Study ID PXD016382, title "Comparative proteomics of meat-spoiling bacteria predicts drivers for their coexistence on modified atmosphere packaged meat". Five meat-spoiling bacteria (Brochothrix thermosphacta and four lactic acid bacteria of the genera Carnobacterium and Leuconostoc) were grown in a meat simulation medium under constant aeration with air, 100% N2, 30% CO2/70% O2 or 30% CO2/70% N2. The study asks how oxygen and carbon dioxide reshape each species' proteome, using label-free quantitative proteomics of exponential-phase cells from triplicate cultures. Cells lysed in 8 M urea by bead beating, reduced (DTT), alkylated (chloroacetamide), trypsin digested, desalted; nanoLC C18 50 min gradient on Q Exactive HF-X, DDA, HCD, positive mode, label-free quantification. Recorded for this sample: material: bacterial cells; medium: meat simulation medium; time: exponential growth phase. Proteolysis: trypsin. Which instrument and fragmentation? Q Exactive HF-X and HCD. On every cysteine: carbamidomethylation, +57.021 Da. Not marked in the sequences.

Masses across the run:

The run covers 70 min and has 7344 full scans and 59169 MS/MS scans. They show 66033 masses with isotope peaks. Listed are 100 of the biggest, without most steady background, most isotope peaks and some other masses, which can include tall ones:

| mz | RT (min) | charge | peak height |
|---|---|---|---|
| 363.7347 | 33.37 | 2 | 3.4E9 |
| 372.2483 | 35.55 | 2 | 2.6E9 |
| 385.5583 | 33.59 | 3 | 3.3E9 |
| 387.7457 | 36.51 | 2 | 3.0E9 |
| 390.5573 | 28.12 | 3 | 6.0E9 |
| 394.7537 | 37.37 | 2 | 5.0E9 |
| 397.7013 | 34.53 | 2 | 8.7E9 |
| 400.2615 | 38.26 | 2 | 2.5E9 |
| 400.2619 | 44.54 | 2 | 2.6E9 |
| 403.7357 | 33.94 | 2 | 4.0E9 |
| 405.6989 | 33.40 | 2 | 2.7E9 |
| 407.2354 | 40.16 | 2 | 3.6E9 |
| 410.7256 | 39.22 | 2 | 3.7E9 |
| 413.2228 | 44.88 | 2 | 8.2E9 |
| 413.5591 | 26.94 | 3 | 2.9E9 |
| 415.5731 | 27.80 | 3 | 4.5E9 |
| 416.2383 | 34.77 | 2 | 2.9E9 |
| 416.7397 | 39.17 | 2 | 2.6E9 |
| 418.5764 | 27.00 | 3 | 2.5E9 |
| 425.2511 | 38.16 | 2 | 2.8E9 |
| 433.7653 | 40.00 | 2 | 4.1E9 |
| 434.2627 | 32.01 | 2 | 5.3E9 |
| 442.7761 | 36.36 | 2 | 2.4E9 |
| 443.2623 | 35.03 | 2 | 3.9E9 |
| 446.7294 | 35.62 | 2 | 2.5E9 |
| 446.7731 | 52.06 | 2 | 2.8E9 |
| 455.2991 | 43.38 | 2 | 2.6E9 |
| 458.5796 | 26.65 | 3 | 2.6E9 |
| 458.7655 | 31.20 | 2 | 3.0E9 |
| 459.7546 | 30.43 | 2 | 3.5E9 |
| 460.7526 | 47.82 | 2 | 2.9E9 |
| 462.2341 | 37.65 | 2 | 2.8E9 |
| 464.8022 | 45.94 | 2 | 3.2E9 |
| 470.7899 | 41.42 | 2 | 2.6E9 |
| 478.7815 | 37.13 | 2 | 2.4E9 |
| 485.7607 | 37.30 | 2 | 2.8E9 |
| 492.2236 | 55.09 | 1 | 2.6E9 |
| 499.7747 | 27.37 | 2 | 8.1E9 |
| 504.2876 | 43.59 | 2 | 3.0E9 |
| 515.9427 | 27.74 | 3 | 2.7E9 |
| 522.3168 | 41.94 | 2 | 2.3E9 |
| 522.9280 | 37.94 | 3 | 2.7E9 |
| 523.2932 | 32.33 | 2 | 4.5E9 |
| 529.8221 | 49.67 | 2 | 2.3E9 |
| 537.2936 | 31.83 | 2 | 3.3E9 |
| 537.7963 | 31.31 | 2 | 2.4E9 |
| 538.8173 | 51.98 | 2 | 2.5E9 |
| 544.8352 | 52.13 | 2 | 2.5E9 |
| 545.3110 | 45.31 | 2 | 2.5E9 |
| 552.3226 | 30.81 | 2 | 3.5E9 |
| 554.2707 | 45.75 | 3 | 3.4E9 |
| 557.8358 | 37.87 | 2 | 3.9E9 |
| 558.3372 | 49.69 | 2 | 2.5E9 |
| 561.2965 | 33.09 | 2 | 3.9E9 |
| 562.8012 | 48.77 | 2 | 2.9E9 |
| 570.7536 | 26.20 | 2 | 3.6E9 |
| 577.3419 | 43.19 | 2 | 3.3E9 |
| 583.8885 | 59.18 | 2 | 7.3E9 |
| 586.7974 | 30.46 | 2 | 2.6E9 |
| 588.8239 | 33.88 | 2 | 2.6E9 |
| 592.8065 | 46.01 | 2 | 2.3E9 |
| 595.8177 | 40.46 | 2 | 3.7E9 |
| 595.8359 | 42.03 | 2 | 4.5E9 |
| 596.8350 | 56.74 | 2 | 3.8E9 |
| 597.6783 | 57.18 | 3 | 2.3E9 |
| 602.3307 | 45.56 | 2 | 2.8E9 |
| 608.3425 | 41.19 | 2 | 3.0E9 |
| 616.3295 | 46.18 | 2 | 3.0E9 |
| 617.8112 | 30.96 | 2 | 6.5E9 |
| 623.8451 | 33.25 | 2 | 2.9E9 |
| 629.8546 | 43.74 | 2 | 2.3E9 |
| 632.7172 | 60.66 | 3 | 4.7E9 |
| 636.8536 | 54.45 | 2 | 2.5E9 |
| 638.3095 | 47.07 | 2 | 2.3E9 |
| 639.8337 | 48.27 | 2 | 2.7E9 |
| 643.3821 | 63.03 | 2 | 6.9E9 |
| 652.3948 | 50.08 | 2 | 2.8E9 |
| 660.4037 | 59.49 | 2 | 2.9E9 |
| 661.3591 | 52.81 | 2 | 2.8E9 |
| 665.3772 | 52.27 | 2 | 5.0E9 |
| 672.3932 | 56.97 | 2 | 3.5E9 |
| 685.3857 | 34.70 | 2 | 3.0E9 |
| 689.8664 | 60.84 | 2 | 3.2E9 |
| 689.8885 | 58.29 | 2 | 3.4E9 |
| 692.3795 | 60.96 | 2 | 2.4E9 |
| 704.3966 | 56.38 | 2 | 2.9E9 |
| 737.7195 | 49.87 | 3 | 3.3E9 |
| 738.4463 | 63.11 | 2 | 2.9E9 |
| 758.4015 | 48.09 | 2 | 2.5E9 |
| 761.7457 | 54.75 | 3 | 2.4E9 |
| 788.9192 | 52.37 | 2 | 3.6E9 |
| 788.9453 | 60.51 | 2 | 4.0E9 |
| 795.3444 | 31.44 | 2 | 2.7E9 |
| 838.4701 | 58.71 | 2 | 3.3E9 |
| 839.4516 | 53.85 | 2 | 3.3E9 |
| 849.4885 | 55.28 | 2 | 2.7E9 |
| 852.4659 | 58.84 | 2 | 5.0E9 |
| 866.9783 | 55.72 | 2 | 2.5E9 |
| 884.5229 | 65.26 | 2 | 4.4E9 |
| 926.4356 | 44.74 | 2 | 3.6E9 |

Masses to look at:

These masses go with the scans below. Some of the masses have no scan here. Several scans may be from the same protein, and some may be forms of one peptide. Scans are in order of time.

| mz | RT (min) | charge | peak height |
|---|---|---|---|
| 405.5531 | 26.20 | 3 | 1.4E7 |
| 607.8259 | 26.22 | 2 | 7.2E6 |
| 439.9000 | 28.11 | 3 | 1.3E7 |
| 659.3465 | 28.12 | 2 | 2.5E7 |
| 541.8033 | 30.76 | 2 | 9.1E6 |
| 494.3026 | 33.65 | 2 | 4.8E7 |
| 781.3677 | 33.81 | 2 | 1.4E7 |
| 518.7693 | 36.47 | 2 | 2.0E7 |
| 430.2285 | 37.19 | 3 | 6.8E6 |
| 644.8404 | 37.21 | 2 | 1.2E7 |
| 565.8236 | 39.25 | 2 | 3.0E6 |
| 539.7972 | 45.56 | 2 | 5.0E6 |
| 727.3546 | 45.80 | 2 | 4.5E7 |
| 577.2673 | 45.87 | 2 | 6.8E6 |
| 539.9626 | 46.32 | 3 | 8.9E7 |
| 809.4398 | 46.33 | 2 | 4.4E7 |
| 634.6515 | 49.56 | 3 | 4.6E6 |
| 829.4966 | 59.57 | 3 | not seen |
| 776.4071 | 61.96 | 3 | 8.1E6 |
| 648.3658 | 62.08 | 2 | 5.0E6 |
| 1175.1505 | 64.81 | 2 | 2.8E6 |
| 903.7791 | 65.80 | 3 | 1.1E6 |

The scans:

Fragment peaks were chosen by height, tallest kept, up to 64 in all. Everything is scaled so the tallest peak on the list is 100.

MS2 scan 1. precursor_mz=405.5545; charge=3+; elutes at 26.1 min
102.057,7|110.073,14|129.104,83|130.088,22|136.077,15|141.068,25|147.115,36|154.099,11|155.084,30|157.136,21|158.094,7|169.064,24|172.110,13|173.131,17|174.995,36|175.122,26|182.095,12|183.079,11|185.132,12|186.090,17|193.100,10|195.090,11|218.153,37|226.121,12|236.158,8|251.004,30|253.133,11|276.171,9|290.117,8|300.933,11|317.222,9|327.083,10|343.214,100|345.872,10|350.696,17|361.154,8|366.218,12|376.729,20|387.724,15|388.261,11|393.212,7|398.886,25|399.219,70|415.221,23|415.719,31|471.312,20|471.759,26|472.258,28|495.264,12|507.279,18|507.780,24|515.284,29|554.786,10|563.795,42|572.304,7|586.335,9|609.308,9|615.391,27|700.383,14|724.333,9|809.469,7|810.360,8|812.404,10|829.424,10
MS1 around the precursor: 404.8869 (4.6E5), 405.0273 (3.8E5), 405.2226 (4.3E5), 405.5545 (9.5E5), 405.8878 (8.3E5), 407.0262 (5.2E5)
Interpreted peaks:
- y1 +K, 147.115
- y2 +A, 218.153
- y3 +V, 317.222
- y4 +A, 388.261
- y7 +GAV, 615.391
- y8 2+ +H, 376.729
- y9 +G, 809.469
- y11 2+ +GY, 515.284
- y12 2+ +N, 572.304
- b2 +AN, 186.090
- y1-H2O, 129.104
- y1-NH3, 130.088
- y12-NH3 2+, 563.795
- b2-NH3, 169.064
- b9-NH3, 810.360
- a2, 158.094
- imm. H, 110.073
- imm. Y, 136.077
Putative peptide: ANGYGHGAVAVAK (prob. 99%)
From: Alanine racemase (CNY62_09360, A0A1D2LLD6)

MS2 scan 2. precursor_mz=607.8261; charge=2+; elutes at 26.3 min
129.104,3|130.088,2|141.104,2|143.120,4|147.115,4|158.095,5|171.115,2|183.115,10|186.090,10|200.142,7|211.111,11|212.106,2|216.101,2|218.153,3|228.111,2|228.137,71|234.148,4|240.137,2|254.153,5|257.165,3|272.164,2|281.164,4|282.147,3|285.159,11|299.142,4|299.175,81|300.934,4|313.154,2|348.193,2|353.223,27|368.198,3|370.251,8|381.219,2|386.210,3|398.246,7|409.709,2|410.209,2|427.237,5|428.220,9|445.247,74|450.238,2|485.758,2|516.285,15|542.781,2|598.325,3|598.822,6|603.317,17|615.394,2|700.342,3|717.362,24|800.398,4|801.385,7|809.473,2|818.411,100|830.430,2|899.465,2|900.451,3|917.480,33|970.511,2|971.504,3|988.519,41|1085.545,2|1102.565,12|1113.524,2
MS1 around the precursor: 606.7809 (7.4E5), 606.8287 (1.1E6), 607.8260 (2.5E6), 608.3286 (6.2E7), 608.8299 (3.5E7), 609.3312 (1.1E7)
Same neutral mass as scan 1, at another charge and at about the same time. Shared peaks include that scan's b2, y1, y2, y7 and y9.
Interpreted peaks:
- y1 +K, 147.115
- y2 +A, 218.153
- y7, 615.394
- y9 +GH, 809.473
- b2 +AN, 186.090
- y1-H2O, 129.104
- y1-NH3, 130.088
- y2-H2O, 200.142
- y4-H2O, 370.251
- a2, 158.095
- prec-H2O 2+, 598.822
Putative peptide: ANGYGHGAVAVAK (prob. 70%)
From: Alanine racemase (CNY62_09360, A0A1D2LLD6), if the peptide is right
Another precursor seems to contribute: INAVTNSAPNSK/2 at m/z 608.33, with b2 228.137, y2 234.148, b3 299.175, y3 348.193, b4 398.246, y4 445.247, y5 516.285, y6 603.317, y7 717.362, y8 818.411, y9 917.480, y10 988.519, y11 1102.565

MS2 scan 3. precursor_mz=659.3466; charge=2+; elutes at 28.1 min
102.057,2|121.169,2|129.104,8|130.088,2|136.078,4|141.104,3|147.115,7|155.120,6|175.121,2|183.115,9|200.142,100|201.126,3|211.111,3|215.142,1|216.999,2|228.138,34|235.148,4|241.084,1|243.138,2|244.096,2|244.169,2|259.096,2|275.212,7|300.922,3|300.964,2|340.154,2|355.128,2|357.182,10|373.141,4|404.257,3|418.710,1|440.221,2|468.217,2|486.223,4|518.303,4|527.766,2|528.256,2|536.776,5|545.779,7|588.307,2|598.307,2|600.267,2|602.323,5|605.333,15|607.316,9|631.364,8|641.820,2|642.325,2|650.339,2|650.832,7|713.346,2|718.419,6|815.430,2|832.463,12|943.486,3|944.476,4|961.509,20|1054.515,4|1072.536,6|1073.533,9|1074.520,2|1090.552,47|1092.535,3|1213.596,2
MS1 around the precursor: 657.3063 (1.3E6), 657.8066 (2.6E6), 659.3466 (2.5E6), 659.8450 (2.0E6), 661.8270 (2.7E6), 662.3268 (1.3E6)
Interpreted peaks:
- y1 +K, 147.115
- y2 +K, 275.212
- y3 +E, 404.257
- y4 +N, 518.303
- y5 +S, 605.333
- y6 +I, 718.419
- y7 +N, 832.463
- y8 +E, 961.509
- y9 +E, 1090.552
- y9 2+, 545.779
- y10 2+ +I, 602.323
- b2 +NI, 228.138
- b3 +E, 357.182
- b4 +E, 486.223
- b5 +N, 600.267
- y1-H2O, 129.104
- y1-NH3, 130.088
- y5-NH3, 588.307
- y7-NH3, 815.430
- y8-NH3, 944.476
- y9-H2O, 1072.536
- y9-NH3, 1073.533
- y9-H2O 2+, 536.776
- b2-NH3, 211.111
- b3-NH3, 340.154
- b4-H2O, 468.217
- a2, 200.142
- prec-H2O 2+, 650.339
- prec-NH3 2+, 650.832
- internal-IS-H2O, 183.115
- internal-IS, 201.126
- internal-IE-CO, 215.142
- internal-EE-H2O, 241.084
- internal-IE, 243.138
- internal-EN, 244.096
- internal-EE, 259.096
- internal-EEN-H2O, 355.128
- internal-EEN, 373.141
- imm. E, 102.057
Putative peptide: NIEENISNEKK (prob. 99%)
From: Alanine racemase (CNY62_09360, A0A1D2LLD6)

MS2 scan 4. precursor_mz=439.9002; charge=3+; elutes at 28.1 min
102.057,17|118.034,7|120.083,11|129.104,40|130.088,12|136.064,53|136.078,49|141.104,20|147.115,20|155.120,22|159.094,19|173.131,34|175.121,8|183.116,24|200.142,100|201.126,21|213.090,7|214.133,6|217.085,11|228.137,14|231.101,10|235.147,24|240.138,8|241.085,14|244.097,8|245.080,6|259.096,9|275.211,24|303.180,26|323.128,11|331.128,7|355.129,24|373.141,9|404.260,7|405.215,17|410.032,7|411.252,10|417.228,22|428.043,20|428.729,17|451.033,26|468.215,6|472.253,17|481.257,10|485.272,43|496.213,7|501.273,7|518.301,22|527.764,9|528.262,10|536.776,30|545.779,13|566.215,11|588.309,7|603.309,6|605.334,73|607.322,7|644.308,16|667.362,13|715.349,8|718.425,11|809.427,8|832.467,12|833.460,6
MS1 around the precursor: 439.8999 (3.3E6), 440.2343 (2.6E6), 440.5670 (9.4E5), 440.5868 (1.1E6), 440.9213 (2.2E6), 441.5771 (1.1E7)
The same neutral mass as scan 3, at another charge and at about the same time. The peaks in common include scan 3's y1, y2, y3, y4, y5, y6, y7 and y9 2+.
Interpreted peaks:
- y1 +K, 147.115
- y2 +K, 275.211
- y3 +E, 404.260
- y4 +N, 518.301
- y5 +S, 605.334
- y6 +I, 718.425
- y7 +N, 832.467
- y8 2+ +E, 481.257
- y9 2+ +E, 545.779
- b2 +NI, 228.137
- y1-H2O, 129.104
- y1-NH3, 130.088
- y4-NH3, 501.273
- y5-NH3, 588.309
- y8-H2O 2+, 472.253
- y9-H2O 2+, 536.776
- b4-H2O, 468.215
- a2, 200.142
- internal-SNE, 331.128
- internal-EEN-H2O, 355.129
- internal-EEN, 373.141
- imm. E, 102.057
Putative peptide: NIEENISNEKK (prob. 99%)
From: Alanine racemase (CNY62_09360, A0A1D2LLD6)

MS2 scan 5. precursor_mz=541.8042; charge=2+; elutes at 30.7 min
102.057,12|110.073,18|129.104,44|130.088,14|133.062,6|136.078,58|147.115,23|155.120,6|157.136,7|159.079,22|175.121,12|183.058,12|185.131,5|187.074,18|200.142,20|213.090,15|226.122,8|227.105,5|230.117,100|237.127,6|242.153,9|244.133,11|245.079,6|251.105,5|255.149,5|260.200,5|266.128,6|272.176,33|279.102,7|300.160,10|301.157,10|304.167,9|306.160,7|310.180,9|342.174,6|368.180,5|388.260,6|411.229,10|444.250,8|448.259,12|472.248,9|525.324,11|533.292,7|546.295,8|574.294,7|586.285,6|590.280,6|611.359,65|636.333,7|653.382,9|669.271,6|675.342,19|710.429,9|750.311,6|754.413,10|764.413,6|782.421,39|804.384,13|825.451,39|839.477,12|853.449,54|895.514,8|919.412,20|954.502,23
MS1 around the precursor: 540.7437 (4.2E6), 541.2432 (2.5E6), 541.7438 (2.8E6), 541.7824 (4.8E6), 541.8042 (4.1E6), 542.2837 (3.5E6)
Interpreted peaks:
- y1 +R, 175.121
- y2 +P, 272.176
- y5 +PIE, 611.359
- y6 +V, 710.429
- y7 +E, 839.477
- y8 +D, 954.502
- b2 +KD, 244.133
- b4 +EV, 472.248
- y2-NH3, 255.149
- b2-H2O, 226.122
- b2-NH3, 227.105
- a4, 444.250
- prec-NH3 2+, 533.292
- imm. E, 102.057
Putative peptide: KDEVPIEPR (prob. 99%)
From: Citrate synthase (citZ, A0A1D2KCE5)

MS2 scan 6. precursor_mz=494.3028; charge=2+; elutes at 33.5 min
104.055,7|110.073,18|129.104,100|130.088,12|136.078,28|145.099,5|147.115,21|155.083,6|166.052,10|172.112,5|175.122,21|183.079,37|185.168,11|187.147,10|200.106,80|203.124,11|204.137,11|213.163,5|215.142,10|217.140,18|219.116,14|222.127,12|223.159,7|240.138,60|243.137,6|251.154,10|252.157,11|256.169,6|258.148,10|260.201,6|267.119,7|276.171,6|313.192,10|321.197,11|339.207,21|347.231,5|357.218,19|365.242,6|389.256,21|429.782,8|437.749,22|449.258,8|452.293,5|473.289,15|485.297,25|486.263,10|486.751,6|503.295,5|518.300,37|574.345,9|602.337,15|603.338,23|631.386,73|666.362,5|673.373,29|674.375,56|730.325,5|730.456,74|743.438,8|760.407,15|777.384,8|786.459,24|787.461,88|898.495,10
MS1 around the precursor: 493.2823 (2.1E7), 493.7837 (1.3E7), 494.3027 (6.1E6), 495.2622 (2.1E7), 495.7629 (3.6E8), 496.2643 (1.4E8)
Interpreted peaks:
- y1 +R, 175.122
- y2 +T, 276.171
- y3 +L, 389.256
- y4 +E, 518.300
- y5 +L, 631.386
- y6 +V, 730.456
- y7 2+ +K, 429.782
- b2 +EK, 258.148
- b3 +V, 357.218
- b2-H2O, 240.138
- b3-H2O, 339.207
- b4-H2O, 452.293
- prec-H2O 2+, 485.297
Putative peptide: EKVLELTR (prob. 90%)

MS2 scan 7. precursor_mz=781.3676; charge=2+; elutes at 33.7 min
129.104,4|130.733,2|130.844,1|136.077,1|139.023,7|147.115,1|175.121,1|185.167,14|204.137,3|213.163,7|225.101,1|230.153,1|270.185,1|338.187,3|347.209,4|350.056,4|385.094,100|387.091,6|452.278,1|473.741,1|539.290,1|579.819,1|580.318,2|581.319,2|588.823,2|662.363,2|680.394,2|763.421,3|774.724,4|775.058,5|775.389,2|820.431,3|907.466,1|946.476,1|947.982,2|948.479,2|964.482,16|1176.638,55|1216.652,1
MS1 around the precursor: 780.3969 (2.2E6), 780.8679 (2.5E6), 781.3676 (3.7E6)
Interpreted peaks: no ion series assigned
Putative peptide: no confident match

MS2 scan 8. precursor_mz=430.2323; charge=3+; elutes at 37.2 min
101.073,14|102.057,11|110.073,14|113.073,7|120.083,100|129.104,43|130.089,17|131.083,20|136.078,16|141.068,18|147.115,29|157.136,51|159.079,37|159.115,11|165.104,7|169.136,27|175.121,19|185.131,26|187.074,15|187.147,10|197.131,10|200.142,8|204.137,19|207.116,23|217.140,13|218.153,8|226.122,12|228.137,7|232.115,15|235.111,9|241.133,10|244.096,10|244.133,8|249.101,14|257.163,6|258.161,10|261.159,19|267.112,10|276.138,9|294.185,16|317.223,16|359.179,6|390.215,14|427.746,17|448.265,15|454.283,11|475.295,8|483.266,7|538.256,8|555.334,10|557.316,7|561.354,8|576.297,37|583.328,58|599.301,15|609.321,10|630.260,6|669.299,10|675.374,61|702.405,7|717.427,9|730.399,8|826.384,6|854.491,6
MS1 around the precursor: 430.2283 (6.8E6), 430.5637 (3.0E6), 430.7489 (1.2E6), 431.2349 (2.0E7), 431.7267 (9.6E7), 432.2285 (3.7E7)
Interpreted peaks:
- y1 +K, 147.115
- y2 +N, 261.159
- y2 2+, 131.083
- y4 +TI, 475.295
- y6 +EI, 717.427
- y7 +H, 854.491
- y7 2+, 427.746
- y10 2+ +SFE, 609.321
- b2 +AS, 159.079
- y1-H2O, 129.104
- y1-NH3, 130.089
- y2-NH3, 244.133
- y8-H2O 2+, 483.266
- b2-H2O, 141.068
- imm. E, 102.057
- imm. H, 110.073
- imm. F, 120.083
Putative peptide: ASFEHEITINK (prob. 90%)
From: Ribosomal-protein-alanine N-acetyltransferase (rimI, A0A1D2JQZ4)

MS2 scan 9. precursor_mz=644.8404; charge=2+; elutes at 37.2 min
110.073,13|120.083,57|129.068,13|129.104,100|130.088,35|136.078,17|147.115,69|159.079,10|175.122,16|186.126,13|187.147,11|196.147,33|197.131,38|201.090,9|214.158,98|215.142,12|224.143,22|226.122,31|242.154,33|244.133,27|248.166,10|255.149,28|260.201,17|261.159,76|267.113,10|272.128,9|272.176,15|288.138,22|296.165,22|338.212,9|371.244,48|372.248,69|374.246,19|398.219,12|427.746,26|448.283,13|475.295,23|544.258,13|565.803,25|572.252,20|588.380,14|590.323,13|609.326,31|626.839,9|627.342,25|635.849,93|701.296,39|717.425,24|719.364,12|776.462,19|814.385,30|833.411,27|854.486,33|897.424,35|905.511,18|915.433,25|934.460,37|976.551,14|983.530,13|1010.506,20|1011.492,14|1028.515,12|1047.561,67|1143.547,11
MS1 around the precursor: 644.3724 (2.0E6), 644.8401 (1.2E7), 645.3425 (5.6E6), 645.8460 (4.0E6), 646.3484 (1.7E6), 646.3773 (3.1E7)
The same neutral mass as scan 8, at another charge and at about the same time. Recurring here: that scan's b2, y1, y2, y4, y6, y7, y7 2+ and y10 2+.
Interpreted peaks:
- y1 +K, 147.115
- y2 +N, 261.159
- y3 +I, 374.246
- y4 +T, 475.295
- y5 +I, 588.380
- y6 +E, 717.425
- y7 +H, 854.486
- y7 2+, 427.746
- y8 +E, 983.530
- y9 2+ +F, 565.803
- y10 2+ +S, 609.326
- b2 +AS, 159.079
- b5 +FEH, 572.252
- b6 +E, 701.296
- b7 +I, 814.385
- b8 +T, 915.433
- b9 +I, 1028.515
- y1-H2O, 129.104
- y1-NH3, 130.088
- y2-NH3, 244.133
- b3-H2O, 288.138
- b8-H2O, 897.424
- b9-H2O, 1010.506
- a5, 544.258
- imm. H, 110.073
- imm. F, 120.083
Putative peptide: ASFEHEITINK (prob. 99%)
From: Ribosomal-protein-alanine N-acetyltransferase (rimI, A0A1D2JQZ4)
Another precursor seems to contribute: QILTNESNELK/2 at m/z 644.85, with b2 242.154, y2 260.201, y5 590.323, y6 719.364, y7 833.411, y8 934.460

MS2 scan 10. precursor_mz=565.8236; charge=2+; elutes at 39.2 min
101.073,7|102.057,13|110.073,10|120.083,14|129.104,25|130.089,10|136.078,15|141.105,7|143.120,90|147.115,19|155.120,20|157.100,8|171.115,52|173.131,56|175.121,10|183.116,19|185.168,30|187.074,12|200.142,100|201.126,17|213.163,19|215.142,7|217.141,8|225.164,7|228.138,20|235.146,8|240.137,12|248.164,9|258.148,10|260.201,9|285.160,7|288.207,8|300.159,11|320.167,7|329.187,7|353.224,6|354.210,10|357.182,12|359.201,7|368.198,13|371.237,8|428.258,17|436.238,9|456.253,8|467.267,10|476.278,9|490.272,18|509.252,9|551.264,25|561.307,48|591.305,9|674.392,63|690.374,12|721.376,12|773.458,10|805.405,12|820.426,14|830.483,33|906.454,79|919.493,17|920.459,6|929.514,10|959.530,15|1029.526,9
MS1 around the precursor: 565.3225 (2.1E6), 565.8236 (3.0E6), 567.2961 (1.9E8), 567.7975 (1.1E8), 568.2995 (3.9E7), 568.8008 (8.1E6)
Interpreted peaks:
- y1 +K, 147.115
- y2 +T, 248.164
- y4 +NQ, 490.272
- y5 +A, 561.307
- y6 +I, 674.392
- y7 +V, 773.458
- y8 +G, 830.483
- y9 +E, 959.530
- b2 +GL, 171.115
- b3 +E, 300.159
- b4 +G, 357.182
- b5 +V, 456.253
- y1-H2O, 129.104
- y1-NH3, 130.089
- y3-NH3, 359.201
- y6-NH3 2+, 329.187
- a2, 143.120
- a5, 428.258
- imm. Q, 101.073
- imm. E, 102.057
Putative peptide: GLEGVIANQTK picked at isotope +1 (prob. 99%)
From: Citrate synthase (citZ, A0A1D2KCE5)

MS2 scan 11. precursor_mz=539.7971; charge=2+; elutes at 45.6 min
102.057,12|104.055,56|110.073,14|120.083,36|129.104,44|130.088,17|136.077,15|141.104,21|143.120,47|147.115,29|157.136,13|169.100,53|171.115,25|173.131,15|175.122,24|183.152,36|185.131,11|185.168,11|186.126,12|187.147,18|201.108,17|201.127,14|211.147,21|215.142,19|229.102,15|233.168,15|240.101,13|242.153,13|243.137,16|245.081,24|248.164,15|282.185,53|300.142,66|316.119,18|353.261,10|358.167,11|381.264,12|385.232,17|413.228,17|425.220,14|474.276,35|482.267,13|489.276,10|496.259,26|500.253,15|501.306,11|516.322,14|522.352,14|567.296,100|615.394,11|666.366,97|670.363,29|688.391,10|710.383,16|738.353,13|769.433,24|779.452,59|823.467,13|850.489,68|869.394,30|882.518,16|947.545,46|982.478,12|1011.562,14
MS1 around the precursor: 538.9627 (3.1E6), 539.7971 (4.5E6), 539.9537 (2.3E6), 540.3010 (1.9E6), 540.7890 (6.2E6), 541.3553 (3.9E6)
Interpreted peaks:
- y1 +R, 175.122
- y3 +YS, 425.220
- y4 +A, 496.259
- y5 +A, 567.296
- y6 +V, 666.366
- y7 +L, 779.452
- y8 +A, 850.489
- y9 +P, 947.545
- y9 2+, 474.276
- b2 +MP, 229.102
- b3 +A, 300.142
- b4 +L, 413.228
- a2, 201.108
- a4, 385.232
- internal-PA-CO, 141.104
- internal-VA-CO, 143.120
- internal-AL-CO, 157.136
- internal-PA, 169.100
- internal-VA, 171.115
- internal-AL, 185.131
- internal-VAA, 242.153
- internal-PAL, 282.185
- imm. M, 104.055
- imm. Y, 136.077
Putative peptide: MPALVAAYSR (prob. 99%)
From: Citrate synthase (citZ, A0A1D2KCE5)

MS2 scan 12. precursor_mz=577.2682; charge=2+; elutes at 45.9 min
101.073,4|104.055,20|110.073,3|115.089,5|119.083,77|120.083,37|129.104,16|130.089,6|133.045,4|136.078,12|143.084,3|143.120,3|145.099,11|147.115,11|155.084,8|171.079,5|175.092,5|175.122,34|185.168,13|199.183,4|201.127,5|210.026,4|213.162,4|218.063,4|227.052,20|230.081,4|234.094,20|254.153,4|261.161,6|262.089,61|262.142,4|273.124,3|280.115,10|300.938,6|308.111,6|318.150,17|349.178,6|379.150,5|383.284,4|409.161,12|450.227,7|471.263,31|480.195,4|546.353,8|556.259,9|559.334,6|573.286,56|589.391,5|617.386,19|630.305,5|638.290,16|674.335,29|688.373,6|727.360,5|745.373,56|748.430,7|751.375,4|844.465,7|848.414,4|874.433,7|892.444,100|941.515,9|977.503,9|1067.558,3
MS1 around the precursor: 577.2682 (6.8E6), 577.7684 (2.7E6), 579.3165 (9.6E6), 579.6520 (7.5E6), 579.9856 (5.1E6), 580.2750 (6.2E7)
Interpreted peaks:
- y1 +R, 175.122
- y4 +PWD, 573.286
- y5 +T, 674.335
- y6 +A, 745.373
- y7 +F, 892.444
- b2 +TC, 262.089
- b3 +F, 409.161
- b4 +A, 480.195
- y2-NH3, 273.124
- y4-NH3, 556.259
- y6-H2O, 727.360
- y7-H2O, 874.433
- a2, 234.094
- internal-CF-CO, 280.115
- internal-CF, 308.111
- internal-CFA, 379.150
- imm. F, 120.083
- imm. C(cam), 133.045
Putative peptide: TCFATPWDR (prob. 99%)
From: Ribosomal-protein-alanine N-acetyltransferase (rimI, A0A1D2JQZ4)

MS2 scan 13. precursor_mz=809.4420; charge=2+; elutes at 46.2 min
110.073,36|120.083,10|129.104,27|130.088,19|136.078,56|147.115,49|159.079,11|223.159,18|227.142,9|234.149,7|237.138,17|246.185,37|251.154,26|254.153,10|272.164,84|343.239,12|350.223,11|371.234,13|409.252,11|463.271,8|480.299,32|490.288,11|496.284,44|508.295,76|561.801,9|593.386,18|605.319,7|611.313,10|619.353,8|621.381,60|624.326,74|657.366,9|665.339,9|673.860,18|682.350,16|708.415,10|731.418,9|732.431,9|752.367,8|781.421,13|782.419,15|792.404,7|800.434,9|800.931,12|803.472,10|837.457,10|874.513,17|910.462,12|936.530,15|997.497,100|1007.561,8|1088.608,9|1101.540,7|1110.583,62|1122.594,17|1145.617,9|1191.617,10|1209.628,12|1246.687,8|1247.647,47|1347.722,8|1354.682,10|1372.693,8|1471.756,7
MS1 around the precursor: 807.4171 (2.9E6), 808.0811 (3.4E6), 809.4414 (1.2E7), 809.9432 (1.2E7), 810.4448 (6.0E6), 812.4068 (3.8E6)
Interpreted peaks:
- y1 +K, 147.115
- y2 +V, 246.185
- y3 +Y, 409.252
- y4 +S, 496.284
- y5 +D, 611.313
- y6 +A, 682.350
- y7 +V, 781.421
- y8 +E, 910.462
- y9 +S, 997.497
- y10 +I, 1110.583
- y11 +H, 1247.647
- y11 2+, 624.326
- y12 2+ +V, 673.860
- b2 +TG, 159.079
- b3 +L, 272.164
- b4 +V, 371.234
- b5 +H, 508.295
- b6 +I, 621.381
- b7 +S, 708.415
- b8 +E, 837.457
- b9 +V, 936.530
- b10 +A, 1007.561
- b11 +D, 1122.594
- b11 2+, 561.801
- b12 +S, 1209.628
- b12 2+, 605.319
- b13 +Y, 1372.693
- b14 +V, 1471.756
- y1-H2O, 129.104
- y1-NH3, 130.088
- b3-H2O, 254.153
- b5-H2O, 490.288
- b12-H2O, 1191.617
- b13-H2O, 1354.682
- a4, 343.239
- a5, 480.299
- a6, 593.386
- prec-H2O 2+, 800.434
- prec-NH3 2+, 800.931
- internal-HI-CO, 223.159
- internal-VH, 237.138
- internal-HI, 251.154
- internal-LVH, 350.223
- imm. H, 110.073
- imm. Y, 136.078
Putative peptide: TGLVHISEVADSYVK (prob. 99%)
From: Putative RNA degradation protein (BTBSAS_60010, A0A1D2JZ21)

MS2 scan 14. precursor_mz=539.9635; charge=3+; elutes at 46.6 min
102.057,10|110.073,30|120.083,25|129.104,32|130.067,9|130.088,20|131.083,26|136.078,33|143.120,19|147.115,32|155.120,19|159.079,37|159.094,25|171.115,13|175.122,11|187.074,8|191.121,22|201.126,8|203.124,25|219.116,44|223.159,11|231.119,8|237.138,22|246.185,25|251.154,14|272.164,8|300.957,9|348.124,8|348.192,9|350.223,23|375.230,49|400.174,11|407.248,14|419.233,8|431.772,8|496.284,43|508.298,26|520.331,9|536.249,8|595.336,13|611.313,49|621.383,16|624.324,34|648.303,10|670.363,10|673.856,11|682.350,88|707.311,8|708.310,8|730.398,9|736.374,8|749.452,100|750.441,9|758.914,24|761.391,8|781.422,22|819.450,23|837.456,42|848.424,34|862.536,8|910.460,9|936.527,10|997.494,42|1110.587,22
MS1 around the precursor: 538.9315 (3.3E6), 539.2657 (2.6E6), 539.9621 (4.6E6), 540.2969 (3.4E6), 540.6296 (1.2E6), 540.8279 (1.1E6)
The same neutral mass as scan 13, in a different charge state and at about the same time. The peaks in common include that scan's y5, y6, y7, y8, y9, y10, y11 2+ and y12 2+.
Interpreted peaks:
- y1 +K, 147.115
- y2 +V, 246.185
- y4 +SY, 496.284
- y5 +D, 611.313
- y6 +A, 682.350
- y7 +V, 781.422
- y8 +E, 910.460
- y9 +S, 997.494
- y10 +I, 1110.587
- y11 2+ +H, 624.324
- y12 2+ +V, 673.856
- y13 2+ +L, 730.398
- y14 2+ +G, 758.914
- b2 +TG, 159.079
- b3 +L, 272.164
- b5 +VH, 508.298
- b6 +I, 621.383
- b8 +SE, 837.456
- b8 2+, 419.233
- b9 +V, 936.527
- y1-H2O, 129.104
- y1-NH3, 130.088
- b8-H2O, 819.450
- a2, 131.083
- internal-GL-CO, 143.120
- internal-GL, 171.115
- internal-AD, 187.074
- internal-IS, 201.126
- internal-HI-CO, 223.159
- internal-VH, 237.138
- internal-HI, 251.154
- internal-LVH, 350.223
- internal-GLVH, 407.248
- imm. E, 102.057
- imm. H, 110.073
- imm. Y, 136.078
Putative peptide: TGLVHISEVADSYVK (prob. 99%)
From: Putative RNA degradation protein (BTBSAS_60010, A0A1D2JZ21)

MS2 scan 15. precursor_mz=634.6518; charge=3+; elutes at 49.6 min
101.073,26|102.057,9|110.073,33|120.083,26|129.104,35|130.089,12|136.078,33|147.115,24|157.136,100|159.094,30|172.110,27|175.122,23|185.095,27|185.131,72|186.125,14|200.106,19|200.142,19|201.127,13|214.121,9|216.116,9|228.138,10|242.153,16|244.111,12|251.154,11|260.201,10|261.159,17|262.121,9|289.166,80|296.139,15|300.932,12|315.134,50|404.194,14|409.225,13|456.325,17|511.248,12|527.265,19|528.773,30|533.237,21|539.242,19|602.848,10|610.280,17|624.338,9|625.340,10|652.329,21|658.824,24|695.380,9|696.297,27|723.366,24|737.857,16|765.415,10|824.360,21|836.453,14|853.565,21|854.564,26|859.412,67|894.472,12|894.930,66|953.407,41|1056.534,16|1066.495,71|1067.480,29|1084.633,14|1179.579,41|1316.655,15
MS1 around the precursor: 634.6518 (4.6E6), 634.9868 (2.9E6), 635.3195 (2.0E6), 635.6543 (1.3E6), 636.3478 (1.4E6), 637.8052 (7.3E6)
Interpreted peaks:
- y1 +R, 175.122
- y2 +N, 289.166
- y3 +D, 404.194
- y4 +E, 533.237
- y5 +Y, 696.297
- y6 +Q, 824.360
- y7 +E, 953.407
- y8 +I, 1066.495
- y9 +I, 1179.579
- y10 2+ +H, 658.824
- y12 2+ +SA, 737.857
- y14 2+ +GW, 859.412
- y15 2+ +A, 894.930
- b2 +IA, 185.131
- b3 +G, 242.153
- b7, 723.366
- b8 +I, 836.453
- a2, 157.136
- internal-GW-CO, 216.116
- internal-GW, 244.111
- internal-HI, 251.154
- internal-SAH, 296.139
- internal-SAHI, 409.225
- imm. Q, 101.073
- imm. E, 102.057
- imm. H, 110.073
- imm. Y, 136.078
- imm. W, 159.094
Putative peptide: IAGWSAHIIEQYEDNR (prob. 99%)
From: Citrate synthase (citZ, A0A1D2KCE5)

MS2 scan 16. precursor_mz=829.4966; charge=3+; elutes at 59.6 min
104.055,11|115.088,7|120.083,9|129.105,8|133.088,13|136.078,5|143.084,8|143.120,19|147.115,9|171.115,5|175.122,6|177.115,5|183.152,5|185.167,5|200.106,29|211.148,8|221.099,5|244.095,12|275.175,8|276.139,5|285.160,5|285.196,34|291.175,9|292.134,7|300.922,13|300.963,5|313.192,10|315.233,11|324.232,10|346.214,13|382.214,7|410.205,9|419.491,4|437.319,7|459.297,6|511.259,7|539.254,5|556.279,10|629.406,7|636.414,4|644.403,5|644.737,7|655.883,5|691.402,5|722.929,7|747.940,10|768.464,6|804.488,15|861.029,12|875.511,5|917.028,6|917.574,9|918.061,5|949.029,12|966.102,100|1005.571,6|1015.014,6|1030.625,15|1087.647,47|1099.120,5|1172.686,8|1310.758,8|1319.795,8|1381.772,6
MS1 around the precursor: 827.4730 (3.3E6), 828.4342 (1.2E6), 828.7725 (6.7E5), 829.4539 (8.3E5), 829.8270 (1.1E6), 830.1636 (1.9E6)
Interpreted peaks:
- y1 +K, 147.115
- y2 +Q, 275.175
- y3 +A, 346.214
- y4 +I, 459.297
- y6 +VA, 629.406
- y12, 1310.758
- y12 2+, 655.883
- y13 2+ +A, 691.402
- y14 2+ +L, 747.940
- y15 2+ +I, 804.488
- y16 2+ +I, 861.029
- y17 2+ +I, 917.574
- y18 2+ +P, 966.102
- y19 2+ +E, 1030.625
- y20 2+ +N, 1087.647
- b2 +AA, 143.084
- b3 +G, 200.106
- b4 +I, 313.192
- b6 +NE, 556.279
- y1-H2O, 129.105
- b5-NH3, 410.205
- b6-NH3, 539.254
- a2, 115.088
- a4, 285.196
- internal-GI-CO, 143.120
- internal-GI, 171.115
- internal-PI-CO, 183.152
- internal-PI, 211.148
- internal-NE, 244.095
- internal-GIN, 285.160
- internal-PII, 324.232
- internal-PIII, 437.319
Putative peptide: AAGINEPIIILAPIRAEDVAIAQK (prob. 99%)
From: Alanine racemase (CNY62_09360, A0A1D2LLD6)

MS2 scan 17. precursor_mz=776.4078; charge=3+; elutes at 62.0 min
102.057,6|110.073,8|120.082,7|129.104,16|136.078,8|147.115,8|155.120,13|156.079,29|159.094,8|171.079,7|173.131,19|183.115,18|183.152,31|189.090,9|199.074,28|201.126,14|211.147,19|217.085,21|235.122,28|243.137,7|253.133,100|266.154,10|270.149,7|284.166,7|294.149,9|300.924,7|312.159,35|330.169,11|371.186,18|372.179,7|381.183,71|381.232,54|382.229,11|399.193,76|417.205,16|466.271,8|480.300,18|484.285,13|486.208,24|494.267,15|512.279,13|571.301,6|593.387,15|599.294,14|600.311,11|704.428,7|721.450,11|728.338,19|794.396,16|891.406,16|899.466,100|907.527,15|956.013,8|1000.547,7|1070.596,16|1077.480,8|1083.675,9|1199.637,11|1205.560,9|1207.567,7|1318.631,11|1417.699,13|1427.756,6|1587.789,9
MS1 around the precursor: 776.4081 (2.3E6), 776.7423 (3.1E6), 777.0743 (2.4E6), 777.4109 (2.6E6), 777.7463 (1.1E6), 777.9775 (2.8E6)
Interpreted peaks:
- y1 +H, 156.079
- y2 +P, 253.133
- y3 +K, 381.232
- y4 +V, 480.300
- y5 +L, 593.387
- y6 +Q, 721.450
- y7 +W, 907.527
- y8 +Y, 1070.596
- y9 +E, 1199.637
- y11 +DL, 1427.756
- y12 +C, 1587.789
- y12 2+, 794.396
- y14 2+ +PI, 899.466
- y15 2+ +I, 956.013
- b2 +ES, 217.085
- b3 +L, 330.169
- b4 +S, 417.205
- y2-H2O, 235.122
- b2-H2O, 199.074
- b3-H2O, 312.159
- b4-H2O, 399.193
- b5-H2O, 512.279
- a1, 102.057
- a2, 189.090
- internal-SL-CO, 173.131
- internal-SL-H2O, 183.115
- internal-IP-CO, 183.152
- internal-SL, 201.126
- internal-IP, 211.147
- internal-LE, 243.137
- internal-PICD, 486.208
- internal-PICDL, 599.294
- internal-PICDLE, 728.338
- imm. H, 110.073
- imm. Y, 136.078
- imm. W, 159.094
Putative peptide: ESLSIPICDLEYWQLVKPH (prob. 99%)
From: Alanine racemase (CNY62_09360, A0A1D2LLD6)

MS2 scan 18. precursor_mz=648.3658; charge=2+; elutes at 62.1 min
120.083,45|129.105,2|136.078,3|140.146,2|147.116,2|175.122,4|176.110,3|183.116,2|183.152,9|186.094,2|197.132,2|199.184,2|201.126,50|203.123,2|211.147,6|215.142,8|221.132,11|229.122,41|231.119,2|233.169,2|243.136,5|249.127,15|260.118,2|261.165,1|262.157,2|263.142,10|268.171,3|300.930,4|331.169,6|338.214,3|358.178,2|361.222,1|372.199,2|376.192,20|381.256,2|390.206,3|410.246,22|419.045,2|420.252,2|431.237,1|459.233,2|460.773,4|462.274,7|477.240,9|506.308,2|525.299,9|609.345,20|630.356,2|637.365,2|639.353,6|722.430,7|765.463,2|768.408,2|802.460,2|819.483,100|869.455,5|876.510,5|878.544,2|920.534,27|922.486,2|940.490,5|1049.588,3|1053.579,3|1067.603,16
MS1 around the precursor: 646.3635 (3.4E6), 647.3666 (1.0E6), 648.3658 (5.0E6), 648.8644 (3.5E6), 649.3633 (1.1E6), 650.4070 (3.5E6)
Interpreted peaks:
- y1 +R, 175.122
- y2 +S, 262.157
- y3 +V, 361.222
- y4 +T, 462.274
- y5 +F, 609.345
- y6 +I, 722.430
- y7 +P, 819.483
- y7 2+, 410.246
- y8 +T, 920.534
- y8 2+, 460.773
- y9 +F, 1067.603
- b2 +DL, 229.122
- b3 +F, 376.192
- b4 +T, 477.240
- y7-NH3, 802.460
- y9-H2O, 1049.588
- y9-H2O 2+, 525.299
- b3-H2O, 358.178
- b4-H2O, 459.233
- a2, 201.126
- prec-H2O 2+, 639.353
- internal-PI-CO, 183.152
- internal-PI, 211.147
- internal-FT-CO, 221.132
- internal-LF-CO, 233.169
- internal-FT, 249.127
- internal-LF, 261.165
- imm. F, 120.083
Putative peptide: DLFTPIFTVSR (prob. 99%)
From: Citrate synthase (citZ, A0A1D2KCE5)
Another precursor seems to contribute: ELLATMFETLK/2 at m/z 648.36, with y1 147.116, b2 243.136, y5 637.365, y6 768.408, y7 869.455, y8 940.490, y9 1053.579

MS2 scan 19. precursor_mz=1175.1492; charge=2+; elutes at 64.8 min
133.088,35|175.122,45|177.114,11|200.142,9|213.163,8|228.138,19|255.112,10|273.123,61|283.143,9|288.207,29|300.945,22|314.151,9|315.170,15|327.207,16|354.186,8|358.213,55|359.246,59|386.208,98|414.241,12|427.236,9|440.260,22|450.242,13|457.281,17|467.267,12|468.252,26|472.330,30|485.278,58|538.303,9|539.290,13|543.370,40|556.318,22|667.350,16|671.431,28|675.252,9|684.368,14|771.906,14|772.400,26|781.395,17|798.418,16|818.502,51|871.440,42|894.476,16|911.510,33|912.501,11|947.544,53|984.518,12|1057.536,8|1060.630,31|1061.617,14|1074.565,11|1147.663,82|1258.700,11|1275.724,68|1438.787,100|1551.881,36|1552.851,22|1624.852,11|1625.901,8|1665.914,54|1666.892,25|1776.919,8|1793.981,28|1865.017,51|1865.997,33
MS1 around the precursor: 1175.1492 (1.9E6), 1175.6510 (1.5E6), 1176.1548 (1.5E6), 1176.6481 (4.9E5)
Interpreted peaks:
- y1 +R, 175.122
- y2 +I, 288.207
- y3 +A, 359.246
- y4 +L, 472.330
- y5 +A, 543.370
- y6 +Q, 671.431
- y7 +F, 818.502
- y8 +E, 947.544
- y9 +L, 1060.630
- y10 +S, 1147.663
- y11 +Q, 1275.724
- y12 +Y, 1438.787
- y13 +L, 1551.881
- y14 +N, 1665.914
- y15 +Q, 1793.981
- y16 +A, 1865.017
- b3 +ASN, 273.123
- b4 +L, 386.208
- b5 +V, 485.278
- b6 +A, 556.318
- b8 +QN, 798.418
- b9 +L, 911.510
- b10 +Y, 1074.565
- y11-NH3, 1258.700
- b3-H2O, 255.112
- b5-H2O, 467.267
- b5-NH3, 468.252
- b6-H2O, 538.303
- b6-NH3, 539.290
- b7-NH3, 667.350
- b8-NH3, 781.395
- b9-NH3, 894.476
- b10-NH3, 1057.536
- a4, 358.213
- a5, 457.281
- internal-NL-CO, 200.142
- internal-LV, 213.163
- internal-NL, 228.138
- internal-AQN, 314.151
- internal-SNL, 315.170
- internal-NLV, 327.207
- internal-SNLV, 414.241
- internal-AQNL, 427.236
Putative peptide: ASNLVAQNLYQSLEFQALAIR (prob. 99%)
From: Ribosomal-protein-alanine N-acetyltransferase (rimI, A0A1D2JQZ4)

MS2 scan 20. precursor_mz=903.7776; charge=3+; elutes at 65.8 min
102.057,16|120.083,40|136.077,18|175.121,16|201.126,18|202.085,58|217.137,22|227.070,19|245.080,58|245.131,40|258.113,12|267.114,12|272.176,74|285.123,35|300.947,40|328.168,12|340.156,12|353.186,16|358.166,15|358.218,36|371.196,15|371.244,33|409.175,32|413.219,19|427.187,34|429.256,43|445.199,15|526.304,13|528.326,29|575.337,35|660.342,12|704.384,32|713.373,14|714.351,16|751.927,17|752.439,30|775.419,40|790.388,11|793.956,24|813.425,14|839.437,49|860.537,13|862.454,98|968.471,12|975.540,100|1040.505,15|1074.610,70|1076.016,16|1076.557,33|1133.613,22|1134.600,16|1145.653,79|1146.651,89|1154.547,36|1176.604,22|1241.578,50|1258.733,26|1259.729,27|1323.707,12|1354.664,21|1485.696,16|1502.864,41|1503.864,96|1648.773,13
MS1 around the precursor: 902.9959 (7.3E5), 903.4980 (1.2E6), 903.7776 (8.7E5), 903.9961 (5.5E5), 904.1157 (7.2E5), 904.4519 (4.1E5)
Interpreted peaks:
- y3 +HEK, 413.219
- y4 +L, 526.304
- y7 +PSE, 839.437
- y8 +E, 968.471
- y10 +GE, 1154.547
- y11 +S, 1241.578
- y12 +L, 1354.664
- y13 +M, 1485.696
- y14 +Y, 1648.773
- y18 2+, 1040.505
- y19 2+ +A, 1076.016
- b2 +ED, 245.080
- b3 +L, 358.166
- b4 +S, 445.199
- b2-H2O, 227.070
- b3-H2O, 340.156
- b4-H2O, 427.187
- a1, 102.057
- imm. F, 120.083
- imm. Y, 136.077
Putative peptide: EDLSLAGNFLYMLSGEEPSELHEK picked at isotope +1 (prob. 99%)
From: Citrate synthase (citZ, A0A1D2KCE5)

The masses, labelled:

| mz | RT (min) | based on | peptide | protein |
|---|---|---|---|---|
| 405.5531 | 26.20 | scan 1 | ANGYGHGAVAVAK | Alanine racemase (A0A1D2LLD6) |
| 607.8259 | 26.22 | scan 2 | ANGYGHGAVAVAK (uncertain) | Alanine racemase (A0A1D2LLD6), if the peptide is right |
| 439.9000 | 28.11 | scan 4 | NIEENISNEKK | Alanine racemase (A0A1D2LLD6) |
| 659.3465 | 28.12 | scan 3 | NIEENISNEKK | Alanine racemase (A0A1D2LLD6) |
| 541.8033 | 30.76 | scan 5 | KDEVPIEPR | citZ |
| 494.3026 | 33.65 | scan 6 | EKVLELTR | - |
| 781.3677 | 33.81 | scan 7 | no label | - |
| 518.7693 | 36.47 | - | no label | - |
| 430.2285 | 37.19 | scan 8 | ASFEHEITINK | rimI |
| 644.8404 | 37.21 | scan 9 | ASFEHEITINK | rimI |
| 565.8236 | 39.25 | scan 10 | GLEGVIANQTK picked at isotope +1 | citZ |
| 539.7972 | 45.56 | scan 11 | MPALVAAYSR | citZ |
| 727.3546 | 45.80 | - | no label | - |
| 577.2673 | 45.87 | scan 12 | TCFATPWDR | rimI |
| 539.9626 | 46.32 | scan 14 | TGLVHISEVADSYVK | Putative RNA degradation protein (A0A1D2JZ21) |
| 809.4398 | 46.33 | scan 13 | TGLVHISEVADSYVK | Putative RNA degradation protein (A0A1D2JZ21) |
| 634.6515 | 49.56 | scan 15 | IAGWSAHIIEQYEDNR | citZ |
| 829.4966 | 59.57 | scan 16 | AAGINEPIIILAPIRAEDVAIAQK | Alanine racemase (A0A1D2LLD6) |
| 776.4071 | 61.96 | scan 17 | ESLSIPICDLEYWQLVKPH | Alanine racemase (A0A1D2LLD6) |
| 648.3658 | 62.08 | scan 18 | DLFTPIFTVSR | citZ |
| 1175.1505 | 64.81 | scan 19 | ASNLVAQNLYQSLEFQALAIR | rimI |
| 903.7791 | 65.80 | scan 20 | EDLSLAGNFLYMLSGEEPSELHEK picked at isotope +1 | citZ |

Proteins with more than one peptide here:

- Scans 1, 3, 4, 16 and 17: 4 peptides of Alanine racemase (CNY62_09360, A0A1D2LLD6). These scans cover residues 17-27, 41-53 and 76-118 of its 371 residues. Scan 2 may belong here too.
- Scans 5, 10, 11, 15, 18 and 20: 6 peptides of Citrate synthase (citZ, A0A1D2KCE5). These scans cover residues 7-17, 128-137, 140-172 and 324-350 of its 372 residues.
- Scans 8, 9, 12 and 19: 3 peptides of Ribosomal-protein-alanine N-acetyltransferase (rimI, A0A1D2JQZ4). These scans cover residues 24-43 and 111-131 of its 157 residues.